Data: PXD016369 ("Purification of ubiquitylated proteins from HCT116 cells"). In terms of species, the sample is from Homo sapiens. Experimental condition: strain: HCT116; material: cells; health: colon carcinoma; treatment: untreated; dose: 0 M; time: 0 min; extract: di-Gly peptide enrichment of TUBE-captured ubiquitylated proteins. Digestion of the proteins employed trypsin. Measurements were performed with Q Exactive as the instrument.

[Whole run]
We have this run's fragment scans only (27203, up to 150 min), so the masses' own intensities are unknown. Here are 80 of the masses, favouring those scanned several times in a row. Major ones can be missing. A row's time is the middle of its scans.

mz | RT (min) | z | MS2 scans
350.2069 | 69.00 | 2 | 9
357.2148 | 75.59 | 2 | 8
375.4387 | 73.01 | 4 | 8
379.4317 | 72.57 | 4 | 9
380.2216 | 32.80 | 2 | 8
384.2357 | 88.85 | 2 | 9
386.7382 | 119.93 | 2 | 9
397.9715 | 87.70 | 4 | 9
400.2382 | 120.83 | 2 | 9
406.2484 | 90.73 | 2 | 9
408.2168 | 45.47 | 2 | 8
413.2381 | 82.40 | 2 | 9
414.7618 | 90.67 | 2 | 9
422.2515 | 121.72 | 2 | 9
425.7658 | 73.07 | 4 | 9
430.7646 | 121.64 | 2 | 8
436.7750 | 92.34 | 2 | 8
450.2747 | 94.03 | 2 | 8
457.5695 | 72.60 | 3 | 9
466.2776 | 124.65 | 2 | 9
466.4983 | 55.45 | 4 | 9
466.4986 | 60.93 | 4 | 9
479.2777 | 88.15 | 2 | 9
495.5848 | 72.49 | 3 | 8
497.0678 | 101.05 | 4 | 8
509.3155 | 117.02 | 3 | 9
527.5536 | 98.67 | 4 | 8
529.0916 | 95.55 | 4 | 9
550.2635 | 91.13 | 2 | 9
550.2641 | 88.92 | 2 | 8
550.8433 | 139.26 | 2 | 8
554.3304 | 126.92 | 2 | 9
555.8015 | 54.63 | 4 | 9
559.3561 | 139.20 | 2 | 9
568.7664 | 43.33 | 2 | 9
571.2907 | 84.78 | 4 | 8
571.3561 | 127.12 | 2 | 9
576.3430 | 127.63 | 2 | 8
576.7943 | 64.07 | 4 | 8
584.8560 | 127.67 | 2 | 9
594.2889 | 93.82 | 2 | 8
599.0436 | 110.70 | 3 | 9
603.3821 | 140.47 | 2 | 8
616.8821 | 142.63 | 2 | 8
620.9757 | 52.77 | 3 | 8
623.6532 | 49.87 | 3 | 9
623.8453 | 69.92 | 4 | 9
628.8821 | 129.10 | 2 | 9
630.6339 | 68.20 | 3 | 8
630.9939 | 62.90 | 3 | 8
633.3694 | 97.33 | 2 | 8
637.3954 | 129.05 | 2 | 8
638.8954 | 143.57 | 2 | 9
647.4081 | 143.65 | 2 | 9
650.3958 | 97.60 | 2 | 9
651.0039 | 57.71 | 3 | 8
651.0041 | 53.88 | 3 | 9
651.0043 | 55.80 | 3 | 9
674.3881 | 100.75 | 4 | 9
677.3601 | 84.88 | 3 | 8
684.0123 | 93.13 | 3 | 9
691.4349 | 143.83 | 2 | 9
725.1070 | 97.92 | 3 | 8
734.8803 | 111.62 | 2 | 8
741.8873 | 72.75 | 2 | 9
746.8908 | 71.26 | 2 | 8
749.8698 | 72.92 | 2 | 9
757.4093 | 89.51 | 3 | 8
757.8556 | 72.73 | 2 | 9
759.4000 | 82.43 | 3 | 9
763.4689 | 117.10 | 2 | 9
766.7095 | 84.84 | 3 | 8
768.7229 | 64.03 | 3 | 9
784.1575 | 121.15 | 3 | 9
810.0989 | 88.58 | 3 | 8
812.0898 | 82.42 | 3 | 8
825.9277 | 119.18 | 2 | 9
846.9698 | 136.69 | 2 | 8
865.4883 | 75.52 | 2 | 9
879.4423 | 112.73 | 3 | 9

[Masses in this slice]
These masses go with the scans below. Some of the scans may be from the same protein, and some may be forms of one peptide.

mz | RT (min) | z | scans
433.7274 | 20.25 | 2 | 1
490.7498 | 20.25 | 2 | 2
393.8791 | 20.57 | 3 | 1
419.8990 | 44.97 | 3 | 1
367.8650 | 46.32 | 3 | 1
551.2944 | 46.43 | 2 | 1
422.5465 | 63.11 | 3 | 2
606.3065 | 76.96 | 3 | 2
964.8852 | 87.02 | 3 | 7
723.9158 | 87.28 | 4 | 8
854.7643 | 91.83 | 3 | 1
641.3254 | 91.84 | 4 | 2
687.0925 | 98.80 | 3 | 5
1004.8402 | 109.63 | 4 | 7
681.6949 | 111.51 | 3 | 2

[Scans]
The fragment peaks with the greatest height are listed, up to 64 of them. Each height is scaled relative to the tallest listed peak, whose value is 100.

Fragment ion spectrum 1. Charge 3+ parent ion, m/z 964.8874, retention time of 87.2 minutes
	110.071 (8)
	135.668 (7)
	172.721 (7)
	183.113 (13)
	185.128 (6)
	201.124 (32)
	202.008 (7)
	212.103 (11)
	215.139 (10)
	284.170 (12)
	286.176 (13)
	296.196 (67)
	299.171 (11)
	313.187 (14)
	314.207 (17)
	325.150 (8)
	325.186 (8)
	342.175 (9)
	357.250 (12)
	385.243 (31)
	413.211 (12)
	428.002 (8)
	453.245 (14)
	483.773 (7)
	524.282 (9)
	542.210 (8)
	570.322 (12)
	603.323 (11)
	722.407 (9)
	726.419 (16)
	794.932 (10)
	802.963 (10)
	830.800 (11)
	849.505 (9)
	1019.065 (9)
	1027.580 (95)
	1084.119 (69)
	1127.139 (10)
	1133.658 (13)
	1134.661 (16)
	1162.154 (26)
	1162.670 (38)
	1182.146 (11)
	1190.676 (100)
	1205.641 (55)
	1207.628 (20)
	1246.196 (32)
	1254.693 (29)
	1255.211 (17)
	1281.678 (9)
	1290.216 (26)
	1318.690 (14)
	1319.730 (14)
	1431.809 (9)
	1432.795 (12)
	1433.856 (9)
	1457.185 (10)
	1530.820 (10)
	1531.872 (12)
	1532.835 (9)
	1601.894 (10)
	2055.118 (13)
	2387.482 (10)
Possible identities:
* VTIAQGGVLPNIQAVLLPKK(+114.04)TESHHK: 45%
* VTIAQGGVLPNIQAVLLPK(+114.04)KTESHHK: 45%
The site of the modification is ambiguous.
From: Histone H2A type 1-D (H2AC7, P20671) (or a close relative)
Assigned peaks (first sequence): 1190.676 is y_21^2; 1027.580 is y_17^2; 1084.119 is y_18^2; 296.196 is b_3-18; 1205.641 is y_9; 201.124 is b_2; 1246.196 is y_22-17^2; 385.243 is b_4; 1254.693 is y_22^2; 1162.154 is y_20^2; 1290.216 is y_23^2; 314.207 is b_3; 726.419 is b_8; 313.187 is internal-IAQ; 453.245 is internal-PNIQ; 183.113 is b_2-18; 286.176 is internal-TIA; 1133.658 is y_19^2; 284.170 is y_2; 357.250 is a_4; 570.322 is b_6; 1182.146 is y_21-17^2; 299.171 is internal-QAV; 603.323 is y_9^2; 212.103 is internal-PN; 215.139 is internal-TI; 1601.894 is y_13; 1431.809 is y_11; 342.175 is internal-QGGV; 524.282 is internal-PNIQA; 1019.065 is y_17-17^2; 110.071 is imm. H; 325.186 is internal-LPN; 185.128 is internal-IA

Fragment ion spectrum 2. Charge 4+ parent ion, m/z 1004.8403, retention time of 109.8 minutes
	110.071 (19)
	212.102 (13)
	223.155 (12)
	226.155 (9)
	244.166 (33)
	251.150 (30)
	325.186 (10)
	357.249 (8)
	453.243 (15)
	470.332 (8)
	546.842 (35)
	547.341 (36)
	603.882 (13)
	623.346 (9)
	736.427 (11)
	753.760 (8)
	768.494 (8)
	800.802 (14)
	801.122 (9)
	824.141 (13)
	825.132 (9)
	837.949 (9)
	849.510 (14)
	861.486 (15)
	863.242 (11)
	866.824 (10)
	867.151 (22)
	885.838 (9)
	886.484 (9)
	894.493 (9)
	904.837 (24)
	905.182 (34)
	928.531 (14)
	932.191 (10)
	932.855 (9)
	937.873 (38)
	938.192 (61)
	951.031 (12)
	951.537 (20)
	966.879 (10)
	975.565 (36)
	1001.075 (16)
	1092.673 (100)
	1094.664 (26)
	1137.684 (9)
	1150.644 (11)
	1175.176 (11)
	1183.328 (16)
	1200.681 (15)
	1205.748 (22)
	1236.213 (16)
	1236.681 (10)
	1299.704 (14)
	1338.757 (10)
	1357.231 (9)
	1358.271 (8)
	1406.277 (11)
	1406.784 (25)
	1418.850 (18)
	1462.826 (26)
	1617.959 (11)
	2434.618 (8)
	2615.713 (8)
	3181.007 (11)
Possible identities:
* HLQLAIRNDEELNKLLGKVTIAQGGVLPNIQAVLLPK: 90%
From: Histone H2A type 1-D (H2AC7, P20671) (or a close relative)
Assigned peaks: 1092.673 is y_10; 937.873 is b_26^3; 547.341 is y_10^2 13C; 975.565 is b_27^3; 546.842 is y_10^2; 244.166 is y_2; 251.150 is b_2; 1462.826 is b_27^2; 1406.784 is b_26^2 13C; 904.837 is b_25^3; 867.151 is b_23^3 13C; 1205.748 is y_11; 951.537 is b_16^2 13C; 110.071 is imm. H; 1418.850 is y_14; 453.243 is internal-PNIQ; 928.531 is b_8-18; 212.102 is internal-PN; 824.141 is b_22^3; 951.031 is b_16^2; 223.155 is a_2; 1406.277 is b_26^2; 1617.959 is y_16; 866.824 is b_23^3; 325.186 is internal-LPN; 837.949 is b_14^2; 885.838 is b_24^3; 894.493 is b_15^2; 623.346 is internal-PNIQAV; 226.155 is y_2-18; 470.332 is y_4; 768.494 is y_7; 357.249 is y_3

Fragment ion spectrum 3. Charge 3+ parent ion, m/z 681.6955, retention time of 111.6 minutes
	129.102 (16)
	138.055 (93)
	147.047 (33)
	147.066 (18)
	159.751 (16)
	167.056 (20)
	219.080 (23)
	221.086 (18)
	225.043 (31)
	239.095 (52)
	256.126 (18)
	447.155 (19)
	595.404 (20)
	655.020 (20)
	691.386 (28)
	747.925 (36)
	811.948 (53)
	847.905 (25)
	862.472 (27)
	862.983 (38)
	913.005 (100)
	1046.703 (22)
Possible identities:
* AM(+15.99)TTGAIAAMLSTILYSRR: 90%
From: Proteasome subunit beta type-1 (PSMB1, P20618)
Assigned peaks: 913.005 is y_17^2; 811.948 is y_15^2; 747.925 is y_13^2; 691.386 is y_12^2; 862.472 is y_16^2; 219.080 is b_2

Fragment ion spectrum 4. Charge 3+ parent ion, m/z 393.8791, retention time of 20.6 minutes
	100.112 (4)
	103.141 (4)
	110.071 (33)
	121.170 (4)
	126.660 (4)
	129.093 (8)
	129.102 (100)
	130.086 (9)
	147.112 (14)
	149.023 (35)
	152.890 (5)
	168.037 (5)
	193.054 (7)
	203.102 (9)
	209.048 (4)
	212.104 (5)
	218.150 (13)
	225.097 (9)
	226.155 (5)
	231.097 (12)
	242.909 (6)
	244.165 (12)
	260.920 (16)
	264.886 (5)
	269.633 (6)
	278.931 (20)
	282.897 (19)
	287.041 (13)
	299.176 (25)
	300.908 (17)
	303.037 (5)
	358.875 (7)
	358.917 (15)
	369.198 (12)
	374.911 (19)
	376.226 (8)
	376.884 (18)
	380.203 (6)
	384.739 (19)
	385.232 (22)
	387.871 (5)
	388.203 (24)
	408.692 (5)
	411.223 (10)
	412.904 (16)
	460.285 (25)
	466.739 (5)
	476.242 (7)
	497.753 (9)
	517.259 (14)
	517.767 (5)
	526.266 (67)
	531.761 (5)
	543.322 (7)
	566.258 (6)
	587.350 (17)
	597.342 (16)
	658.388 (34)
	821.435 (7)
Possible identities:
* KTESHHK(+114.04)AK: 99%
From: Histone H2A type 1-D (H2AC7, P20671) (or a close relative)
Assigned peaks: 129.102 is y_1-18; 526.266 is y_8^2; 110.071 is imm. H; 299.176 is y_4^2; 460.285 is y_3; 388.203 is parent-17^3; 597.342 is y_4; 517.259 is b_8^2; 147.112 is y_1; 218.150 is y_2; 411.223 is y_6^2; 130.086 is y_1-17; 821.435 is y_6; 566.258 is b_5-17; 387.871 is parent-18^3; 466.739 is y_7-18^2

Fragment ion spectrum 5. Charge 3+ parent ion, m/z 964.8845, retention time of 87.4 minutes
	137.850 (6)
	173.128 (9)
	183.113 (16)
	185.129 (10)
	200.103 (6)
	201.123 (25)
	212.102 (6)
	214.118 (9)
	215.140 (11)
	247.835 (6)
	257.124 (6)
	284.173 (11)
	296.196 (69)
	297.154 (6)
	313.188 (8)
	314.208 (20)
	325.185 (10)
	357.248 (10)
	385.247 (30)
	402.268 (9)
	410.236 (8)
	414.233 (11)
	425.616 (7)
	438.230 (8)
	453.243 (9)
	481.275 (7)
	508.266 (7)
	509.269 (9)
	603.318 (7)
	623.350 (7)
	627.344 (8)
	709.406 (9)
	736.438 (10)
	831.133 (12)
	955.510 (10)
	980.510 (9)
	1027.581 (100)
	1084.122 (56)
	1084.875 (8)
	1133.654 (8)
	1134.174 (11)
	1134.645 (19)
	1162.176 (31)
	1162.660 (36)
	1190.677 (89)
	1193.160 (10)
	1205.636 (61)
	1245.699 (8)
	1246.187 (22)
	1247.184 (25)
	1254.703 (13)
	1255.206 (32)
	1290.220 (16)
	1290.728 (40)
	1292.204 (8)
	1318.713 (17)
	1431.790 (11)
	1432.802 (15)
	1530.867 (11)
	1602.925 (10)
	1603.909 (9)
Possible identities:
* VTIAQGGVLPNIQAVLLPKK(+114.04)TESHHK: 50%
* VTIAQGGVLPNIQAVLLPK(+114.04)KTESHHK: 45%
The site of the modification is ambiguous.
From: Histone H2A type 1-D (H2AC7, P20671) (or a close relative)
Assigned peaks (first sequence): 1027.581 is y_17^2; 1190.677 is y_21^2; 296.196 is b_3-18; 1205.636 is y_9; 1084.122 is y_18^2; 1290.728 is y_23^2 13C; 1255.206 is y_22^2 13C; 1162.176 is y_20^2; 385.247 is b_4; 201.123 is b_2; 1246.187 is y_22-17^2; 314.208 is b_3; 1318.713 is y_10; 1290.220 is y_23^2; 183.113 is b_2-18; 1432.802 is y_11 13C; 1254.703 is y_22^2; 284.173 is y_2; 215.140 is internal-TI; 1530.867 is y_12; 1431.790 is y_11; 414.233 is internal-TIAQ; 325.185 is internal-LPN; 185.129 is internal-IA; 357.248 is a_4; 453.243 is internal-PNIQ; 980.510 is y_7; 214.118 is internal-GGV; 173.128 is a_2; 1245.699 is y_22-18^2; 627.344 is b_7; 1133.654 is y_19^2; 313.188 is internal-IAQ; 603.318 is y_9^2; 623.350 is internal-PNIQAV; 508.266 is y_4; 257.124 is internal-AQG; 212.102 is internal-PN; 200.103 is internal-AQ

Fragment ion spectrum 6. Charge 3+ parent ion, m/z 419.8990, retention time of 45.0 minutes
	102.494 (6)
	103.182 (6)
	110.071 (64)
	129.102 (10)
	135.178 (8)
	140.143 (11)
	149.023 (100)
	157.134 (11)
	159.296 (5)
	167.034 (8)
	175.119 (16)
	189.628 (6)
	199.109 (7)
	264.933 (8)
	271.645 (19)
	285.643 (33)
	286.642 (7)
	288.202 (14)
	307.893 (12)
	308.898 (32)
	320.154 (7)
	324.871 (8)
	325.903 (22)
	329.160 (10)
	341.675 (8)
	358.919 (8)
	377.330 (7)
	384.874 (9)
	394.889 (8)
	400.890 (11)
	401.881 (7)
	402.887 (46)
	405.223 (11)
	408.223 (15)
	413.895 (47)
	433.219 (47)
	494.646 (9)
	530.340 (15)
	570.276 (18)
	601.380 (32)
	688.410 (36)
Possible identities:
* RFEHSAK(+114.04)LR: 99%
From: Ubiquitin carboxyl-terminal hydrolase 22 (USP22, Q9UPT9)
Assigned peaks: 110.071 is imm. H; 433.219 is b_3; 413.895 is parent-18^3; 688.410 is y_5; 285.643 is b_4^2; 601.380 is y_4; 570.276 is b_4; 175.119 is y_1; 530.340 is y_3; 288.202 is y_2; 405.223 is a_3; 329.160 is b_5^2; 320.154 is b_5-18^2

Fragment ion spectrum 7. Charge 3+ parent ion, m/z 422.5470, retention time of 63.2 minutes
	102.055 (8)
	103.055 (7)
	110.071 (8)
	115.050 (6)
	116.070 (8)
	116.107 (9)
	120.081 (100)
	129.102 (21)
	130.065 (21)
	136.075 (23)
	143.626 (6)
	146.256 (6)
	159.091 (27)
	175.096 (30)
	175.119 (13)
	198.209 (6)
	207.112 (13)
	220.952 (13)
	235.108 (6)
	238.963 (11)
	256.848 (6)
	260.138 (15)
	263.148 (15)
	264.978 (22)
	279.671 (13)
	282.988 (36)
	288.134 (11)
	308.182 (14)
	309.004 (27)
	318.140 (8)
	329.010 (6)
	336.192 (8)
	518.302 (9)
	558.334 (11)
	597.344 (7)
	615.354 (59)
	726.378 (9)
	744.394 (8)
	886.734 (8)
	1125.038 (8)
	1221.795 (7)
Possible identities:
* FSTWEPTK(+114.04)R: 99%
From: Ubiquitin carboxyl-terminal hydrolase 22 (USP22, Q9UPT9)
Assigned peaks: 120.081 is imm. F; 615.354 is y_4; 159.091 is imm. W; 260.138 is internal-TW-28; 308.182 is y_4^2; 207.112 is a_2; 175.119 is y_1; 288.134 is internal-TW; 518.302 is y_3; 726.378 is y_5-18; 318.140 is b_3-18; 744.394 is y_5; 102.055 is imm. E; 597.344 is y_4-18; 235.108 is b_2

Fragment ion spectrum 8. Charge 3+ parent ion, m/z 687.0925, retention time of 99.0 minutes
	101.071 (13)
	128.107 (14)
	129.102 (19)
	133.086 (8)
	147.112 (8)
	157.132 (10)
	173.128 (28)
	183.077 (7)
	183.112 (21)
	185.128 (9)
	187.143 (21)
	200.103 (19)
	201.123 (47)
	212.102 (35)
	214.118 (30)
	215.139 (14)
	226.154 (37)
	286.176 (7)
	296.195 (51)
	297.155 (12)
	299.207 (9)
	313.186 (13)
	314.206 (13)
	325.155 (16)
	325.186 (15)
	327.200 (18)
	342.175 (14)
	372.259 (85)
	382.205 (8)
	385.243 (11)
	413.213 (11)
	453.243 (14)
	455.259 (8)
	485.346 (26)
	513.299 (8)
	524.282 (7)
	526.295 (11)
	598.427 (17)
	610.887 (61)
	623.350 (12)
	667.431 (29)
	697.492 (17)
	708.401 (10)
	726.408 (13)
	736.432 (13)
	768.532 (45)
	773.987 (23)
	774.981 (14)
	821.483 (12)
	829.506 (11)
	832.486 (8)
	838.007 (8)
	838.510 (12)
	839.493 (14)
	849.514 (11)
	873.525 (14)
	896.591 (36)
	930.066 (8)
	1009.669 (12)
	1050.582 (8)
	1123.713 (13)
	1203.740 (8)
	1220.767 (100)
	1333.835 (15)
Possible identities:
* VTIAQGGVLPNIQAVLLPKK: 99%
From: Histone H2A type 1-D (H2AC7, P20671) (or a close relative)
Assigned peaks: 1220.767 is y_11; 372.259 is y_3; 610.887 is y_11^2; 296.195 is b_3-18; 201.123 is b_2; 768.532 is y_7; 226.154 is internal-PK; 896.591 is y_8; 212.102 is internal-PN; 214.118 is internal-GGV; 667.431 is y_12^2; 173.128 is a_2; 485.346 is y_4; 773.987 is y_15^2; 187.143 is internal-TI-28; 183.112 is b_2-18; 200.103 is internal-AQ; 129.102 is y_1-18; 327.200 is internal-GGVL; 598.427 is y_5; 697.492 is y_6; 325.186 is internal-LPN; 1333.835 is y_12; 839.493 is b_9; 215.139 is internal-TI; 873.525 is y_17^2; 453.243 is internal-PNIQ; 342.175 is internal-QGGV; 314.206 is b_3; 313.186 is internal-IAQ; 101.071 is imm. Q; 726.408 is b_8; 1123.713 is y_10; 623.350 is internal-PNIQAV; 1009.669 is y_9; 821.483 is b_9-18; 838.510 is y_16^2 13C; 829.506 is y_16-17^2; 385.243 is b_4; 157.132 is internal-IA-28; 708.401 is b_8-18; 185.128 is internal-IA; 838.007 is y_16^2; 147.112 is y_1; 513.299 is b_5; 1050.582 is b_11; 1203.740 is y_11-17; 930.066 is y_18^2; 286.176 is internal-TIA; 524.282 is internal-PNIQA

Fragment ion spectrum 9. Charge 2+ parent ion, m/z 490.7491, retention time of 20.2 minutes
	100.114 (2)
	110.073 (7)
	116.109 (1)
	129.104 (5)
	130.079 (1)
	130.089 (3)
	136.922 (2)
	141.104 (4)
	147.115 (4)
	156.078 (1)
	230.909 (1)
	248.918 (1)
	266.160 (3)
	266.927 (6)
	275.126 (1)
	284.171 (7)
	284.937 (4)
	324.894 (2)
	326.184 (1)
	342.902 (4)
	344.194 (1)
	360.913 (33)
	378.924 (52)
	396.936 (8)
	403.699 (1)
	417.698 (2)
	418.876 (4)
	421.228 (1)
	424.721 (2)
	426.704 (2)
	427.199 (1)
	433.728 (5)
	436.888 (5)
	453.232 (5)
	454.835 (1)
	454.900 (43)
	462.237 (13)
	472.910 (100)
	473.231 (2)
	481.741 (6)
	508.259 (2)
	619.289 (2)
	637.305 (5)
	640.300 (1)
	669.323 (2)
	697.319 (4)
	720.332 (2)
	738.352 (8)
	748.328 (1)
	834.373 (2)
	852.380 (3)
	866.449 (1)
Possible identities:
* K(+114.04)TESHHK: 99%
From: Histone H2A type 1-D (H2AC7, P20671) (or a close relative)
Assigned peaks: 738.352 is y_6; 284.171 is y_2; 110.073 is imm. H; 481.741 is parent-18^2; 637.305 is y_5; 697.319 is b_5; 147.115 is y_1; 266.160 is y_2-18; 130.089 is y_1-17; 473.231 is b_3; 508.259 is y_4; 720.332 is y_6-18; 834.373 is b_6; 619.289 is y_5-18; 417.698 is b_6^2; 421.228 is y_3; 344.194 is b_2; 326.184 is b_2-18

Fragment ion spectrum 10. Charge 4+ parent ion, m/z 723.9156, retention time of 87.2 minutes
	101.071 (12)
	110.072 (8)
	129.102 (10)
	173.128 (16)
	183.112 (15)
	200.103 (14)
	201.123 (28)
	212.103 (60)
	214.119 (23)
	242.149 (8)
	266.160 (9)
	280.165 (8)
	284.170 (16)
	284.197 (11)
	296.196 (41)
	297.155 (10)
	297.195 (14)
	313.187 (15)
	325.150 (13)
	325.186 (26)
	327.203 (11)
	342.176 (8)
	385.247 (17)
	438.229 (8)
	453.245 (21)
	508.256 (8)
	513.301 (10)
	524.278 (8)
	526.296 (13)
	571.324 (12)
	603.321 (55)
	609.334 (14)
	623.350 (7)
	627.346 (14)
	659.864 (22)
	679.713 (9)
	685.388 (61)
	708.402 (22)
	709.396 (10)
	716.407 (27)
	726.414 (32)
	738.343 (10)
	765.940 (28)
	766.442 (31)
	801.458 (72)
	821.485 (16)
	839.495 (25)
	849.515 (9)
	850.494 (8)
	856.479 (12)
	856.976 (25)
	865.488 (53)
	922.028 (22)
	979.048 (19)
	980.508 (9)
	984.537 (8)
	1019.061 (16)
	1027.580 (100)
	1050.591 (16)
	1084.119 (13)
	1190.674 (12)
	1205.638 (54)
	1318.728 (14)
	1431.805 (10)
Relative to scan 8, the neutral mass is about 833.38 Da heavier. Recurring here: that scan's b_2, b_4, b_5, b_8, b_9 and b_11. Moved by the same mass, divided by the ion's charge: scan 8's y_3 to 1205.638 (y_9 here), y_4 to 1318.728 (y_10 here), y_5 to 1431.805 (y_11 here), y_11^2 to 1027.580 (y_17^2 here), y_12^2 to 1084.119 (y_18^2 here).
Possible identities:
* VTIAQGGVLPNIQAVLLPK(+114.04)KTESHHK: 65%
* VTIAQGGVLPNIQAVLLPKK(+114.04)TESHHK: 30%
The site of the modification is ambiguous.
From: Histone H2A type 1-D (H2AC7, P20671) (or a close relative)
Assigned peaks (first sequence): 1027.580 is y_17^2; 801.458 is y_13^2; 685.388 is y_17^3; 212.103 is internal-PN; 603.321 is y_9^2; 1205.638 is y_9; 865.488 is y_14^2; 296.196 is b_3-18; 726.414 is b_8; 766.442 is y_12^2 13C; 765.940 is y_12^2; 201.123 is b_2; 716.407 is y_11^2; 325.186 is internal-LPN; 856.976 is y_14-17^2; 839.495 is b_9; 214.119 is internal-GGV; 659.864 is y_10^2; 708.402 is b_8-18; 922.028 is y_15^2; 453.245 is internal-PNIQ; 979.048 is y_16^2; 385.247 is b_4; 173.128 is a_2; 1019.061 is y_17-17^2; 821.485 is b_9-18; 284.170 is y_2; 1050.591 is b_11; 313.187 is internal-IAQ; 183.112 is b_2-18; 200.103 is internal-AQ; 1318.728 is y_10; 627.346 is b_7; 609.334 is b_7-18; 1084.119 is y_18^2; 101.071 is imm. Q; 1190.674 is y_21^2; 856.479 is y_14-18^2; 284.197 is internal-AVL; 327.203 is internal-GGVL; 513.301 is b_5; 1431.805 is y_11; 129.102 is y_1-18; 266.160 is y_2-18; 110.072 is imm. H; 524.278 is internal-PNIQA; 242.149 is internal-IQ; 342.176 is internal-QGGV; 623.350 is internal-PNIQAV

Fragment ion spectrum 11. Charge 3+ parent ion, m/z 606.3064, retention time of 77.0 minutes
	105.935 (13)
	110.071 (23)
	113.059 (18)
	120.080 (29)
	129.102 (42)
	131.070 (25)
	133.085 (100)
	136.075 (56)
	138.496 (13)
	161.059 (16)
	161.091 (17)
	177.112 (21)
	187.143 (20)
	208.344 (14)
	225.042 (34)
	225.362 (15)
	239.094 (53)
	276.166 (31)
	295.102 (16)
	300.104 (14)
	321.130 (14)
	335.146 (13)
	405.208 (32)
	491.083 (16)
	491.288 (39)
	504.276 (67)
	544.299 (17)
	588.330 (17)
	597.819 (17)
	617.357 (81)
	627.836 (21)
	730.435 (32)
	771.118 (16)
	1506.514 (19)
Possible identities:
* STYSK(+114.04)MSSTLLVETR: 90%
From: Isoform 2 of Nardilysin (NRDC, O43847-2)
Assigned peaks: 617.357 is y_5; 504.276 is y_4; 136.075 is imm. Y; 405.208 is y_3; 276.166 is y_2; 161.091 is a_2

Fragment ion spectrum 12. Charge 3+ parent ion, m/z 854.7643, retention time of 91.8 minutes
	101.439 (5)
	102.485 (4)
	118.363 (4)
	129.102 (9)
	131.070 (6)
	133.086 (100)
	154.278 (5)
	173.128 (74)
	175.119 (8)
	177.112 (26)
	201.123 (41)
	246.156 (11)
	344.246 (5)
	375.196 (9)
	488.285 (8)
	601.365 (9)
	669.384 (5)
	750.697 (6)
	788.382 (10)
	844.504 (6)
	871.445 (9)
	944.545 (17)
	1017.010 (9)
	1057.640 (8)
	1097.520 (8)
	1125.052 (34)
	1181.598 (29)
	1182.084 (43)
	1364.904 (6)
Possible identities:
* TVIGC(+57.02)SGFHGDC(+57.02)LTLTK(+114.04)IIEAR: 90%
From: Proteasome subunit beta type-1 (PSMB1, P20618)
Assigned peaks: 173.128 is a_2; 201.123 is b_2; 1125.052 is y_19^2; 1181.598 is y_20^2; 944.545 is y_7; 246.156 is y_2; 601.365 is y_5; 375.196 is y_3; 1057.640 is y_8; 488.285 is y_4; 175.119 is y_1

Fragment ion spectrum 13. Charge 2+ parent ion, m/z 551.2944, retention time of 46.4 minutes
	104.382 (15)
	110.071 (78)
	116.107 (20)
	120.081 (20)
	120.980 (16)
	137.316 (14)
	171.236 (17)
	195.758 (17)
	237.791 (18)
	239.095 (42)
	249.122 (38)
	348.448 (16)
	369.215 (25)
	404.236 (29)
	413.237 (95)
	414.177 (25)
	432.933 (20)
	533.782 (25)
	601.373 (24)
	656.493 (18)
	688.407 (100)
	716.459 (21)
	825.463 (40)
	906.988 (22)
Compared with scan 6, this peptide measures about 156.10 Da lighter. Shared peaks include that scan's y_4 and y_5. Shifted by that mass: scan 6's b_4 to 414.177 (b_3 here).
Possible identities:
* FEHSAK(+114.04)LR: 90%
From: Ubiquitin carboxyl-terminal hydrolase 22 (USP22, Q9UPT9)
Assigned peaks: 688.407 is y_5; 413.237 is y_6^2; 110.071 is imm. H; 825.463 is y_6; 249.122 is a_2; 404.236 is y_6-18^2; 414.177 is b_3; 601.373 is y_4; 120.081 is imm. F

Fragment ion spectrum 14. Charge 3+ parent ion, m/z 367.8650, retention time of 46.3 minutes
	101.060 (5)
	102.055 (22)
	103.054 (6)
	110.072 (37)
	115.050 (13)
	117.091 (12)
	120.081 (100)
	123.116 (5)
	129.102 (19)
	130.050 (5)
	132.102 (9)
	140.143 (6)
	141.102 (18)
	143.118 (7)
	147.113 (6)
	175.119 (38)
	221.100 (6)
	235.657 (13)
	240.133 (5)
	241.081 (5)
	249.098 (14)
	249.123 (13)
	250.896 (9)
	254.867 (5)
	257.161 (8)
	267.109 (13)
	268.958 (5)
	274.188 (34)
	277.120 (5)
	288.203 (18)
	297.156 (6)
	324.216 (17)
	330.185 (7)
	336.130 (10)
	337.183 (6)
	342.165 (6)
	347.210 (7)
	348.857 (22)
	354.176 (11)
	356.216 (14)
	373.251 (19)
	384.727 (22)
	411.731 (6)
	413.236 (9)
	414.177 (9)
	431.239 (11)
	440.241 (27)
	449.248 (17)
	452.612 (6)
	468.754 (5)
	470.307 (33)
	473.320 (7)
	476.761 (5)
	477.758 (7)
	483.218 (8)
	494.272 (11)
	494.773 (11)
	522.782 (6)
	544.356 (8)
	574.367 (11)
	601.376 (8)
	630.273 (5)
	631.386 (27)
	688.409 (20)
The same neutral mass as scan 13, at another charge and at about the same time. Shared peaks include that scan's b_3, y_4, y_5 and y_6^2.
Possible identities:
* FEHSAK(+114.04)LR: 99%
From: Ubiquitin carboxyl-terminal hydrolase 22 (USP22, Q9UPT9)
Assigned peaks: 120.081 is imm. F; 175.119 is y_1; 110.072 is imm. H; 102.055 is imm. E; 688.409 is y_5; 288.203 is y_2; 249.123 is a_2; 414.177 is b_3; 413.236 is y_6^2; 601.376 is y_4; 257.161 is y_3-17^2; 477.758 is y_7^2; 468.754 is y_7-18^2; 277.120 is b_2

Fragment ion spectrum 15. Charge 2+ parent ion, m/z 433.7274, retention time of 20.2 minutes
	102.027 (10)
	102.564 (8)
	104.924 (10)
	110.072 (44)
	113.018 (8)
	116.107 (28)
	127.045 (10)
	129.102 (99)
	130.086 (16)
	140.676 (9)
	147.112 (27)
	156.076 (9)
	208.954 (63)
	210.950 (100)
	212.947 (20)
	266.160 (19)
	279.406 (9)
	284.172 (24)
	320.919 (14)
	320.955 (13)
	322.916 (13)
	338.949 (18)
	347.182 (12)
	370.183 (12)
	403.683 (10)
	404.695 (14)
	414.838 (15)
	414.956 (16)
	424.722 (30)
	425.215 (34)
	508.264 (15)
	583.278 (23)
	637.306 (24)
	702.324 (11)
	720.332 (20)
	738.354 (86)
Relative to scan 9, the neutral mass is about 114.04 Da lighter. Recurring here: scan 9's y_1, y_2, y_4, y_5 and y_6. Moved by the same mass: that scan's b_5 to 583.278.
Possible identities:
* KTESHHK: 98%
From: Histone H2A type 1-D (H2AC7, P20671) (or a close relative)
Assigned peaks: 129.102 is y_1-18; 738.354 is y_6; 110.072 is imm. H; 425.215 is parent-17^2; 424.722 is parent-18^2; 147.112 is y_1; 284.172 is y_2; 637.306 is y_5; 583.278 is b_5; 266.160 is y_2-18; 130.086 is y_1-17; 508.264 is y_4

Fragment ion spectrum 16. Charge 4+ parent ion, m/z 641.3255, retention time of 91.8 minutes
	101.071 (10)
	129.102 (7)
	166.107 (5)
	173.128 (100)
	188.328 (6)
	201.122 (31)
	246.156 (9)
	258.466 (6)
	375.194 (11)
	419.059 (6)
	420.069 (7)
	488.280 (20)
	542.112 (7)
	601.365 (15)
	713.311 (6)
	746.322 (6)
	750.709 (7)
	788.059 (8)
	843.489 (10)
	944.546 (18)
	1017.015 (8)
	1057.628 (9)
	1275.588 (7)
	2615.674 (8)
Same neutral mass as scan 12, in a different charge state and at about the same time. Shared peaks include scan 12's b_2, y_2, y_3, y_4, y_5, y_7 and y_8.
Possible identities:
* TVIGC(+57.02)SGFHGDC(+57.02)LTLTK(+114.04)IIEAR: 90%
From: Proteasome subunit beta type-1 (PSMB1, P20618)
Assigned peaks: 173.128 is a_2; 201.122 is b_2; 488.280 is y_4; 944.546 is y_7; 601.365 is y_5; 375.194 is y_3; 843.489 is y_6; 1057.628 is y_8; 246.156 is y_2; 788.059 is y_20^3

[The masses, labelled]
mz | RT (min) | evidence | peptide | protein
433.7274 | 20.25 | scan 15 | KTESHHK | H2AC7 (or a close relative)
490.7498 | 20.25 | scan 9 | K(+114.04)TESHHK | H2AC7 (or a close relative)
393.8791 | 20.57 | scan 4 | KTESHHK(+114.04)AK | H2AC7 (or a close relative)
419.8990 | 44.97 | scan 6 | RFEHSAK(+114.04)LR | USP22
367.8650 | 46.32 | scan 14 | FEHSAK(+114.04)LR | USP22
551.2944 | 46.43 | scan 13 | FEHSAK(+114.04)LR | USP22
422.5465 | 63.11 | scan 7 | FSTWEPTK(+114.04)R | USP22
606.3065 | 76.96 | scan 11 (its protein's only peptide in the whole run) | STYSK(+114.04)MSSTLLVETR | NRDC (rests on one peptide)
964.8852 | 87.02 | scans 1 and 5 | VTIAQGGVLPNIQAVLLPKK(+114.04)TESHHK (site uncertain) | H2AC7 (or a close relative)
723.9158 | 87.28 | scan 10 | VTIAQGGVLPNIQAVLLPK(+114.04)KTESHHK (site uncertain) | H2AC7 (or a close relative)
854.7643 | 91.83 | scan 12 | TVIGC(+57.02)SGFHGDC(+57.02)LTLTK(+114.04)IIEAR | PSMB1
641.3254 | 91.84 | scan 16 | TVIGC(+57.02)SGFHGDC(+57.02)LTLTK(+114.04)IIEAR | PSMB1
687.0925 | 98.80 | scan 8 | VTIAQGGVLPNIQAVLLPKK | H2AC7 (or a close relative)
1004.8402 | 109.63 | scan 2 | HLQLAIRNDEELNKLLGKVTIAQGGVLPNIQAVLLPK | H2AC7 (or a close relative)
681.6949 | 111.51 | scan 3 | AM(+15.99)TTGAIAAMLSTILYSRR | PSMB1

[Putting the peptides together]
- Scans 1, 2, 4, 5, 8, 9, 10 and 15: 5 peptides of Histone H2A type 1-D (H2AC7, P20671). These scans cover residues 83-128 of its 130 residues. Each could also come from a close relative.
- Scans 3, 12 and 16: 2 peptides of Proteasome subunit beta type-1 (PSMB1, P20618). These scans cover residues 78-99 and 110-128 of its 241 residues.
- Scans 6, 7, 13 and 14: 3 peptides of Ubiquitin carboxyl-terminal hydrolase 22 (USP22, Q9UPT9). These scans cover residues 145-153 and 411-419 of its 525 residues.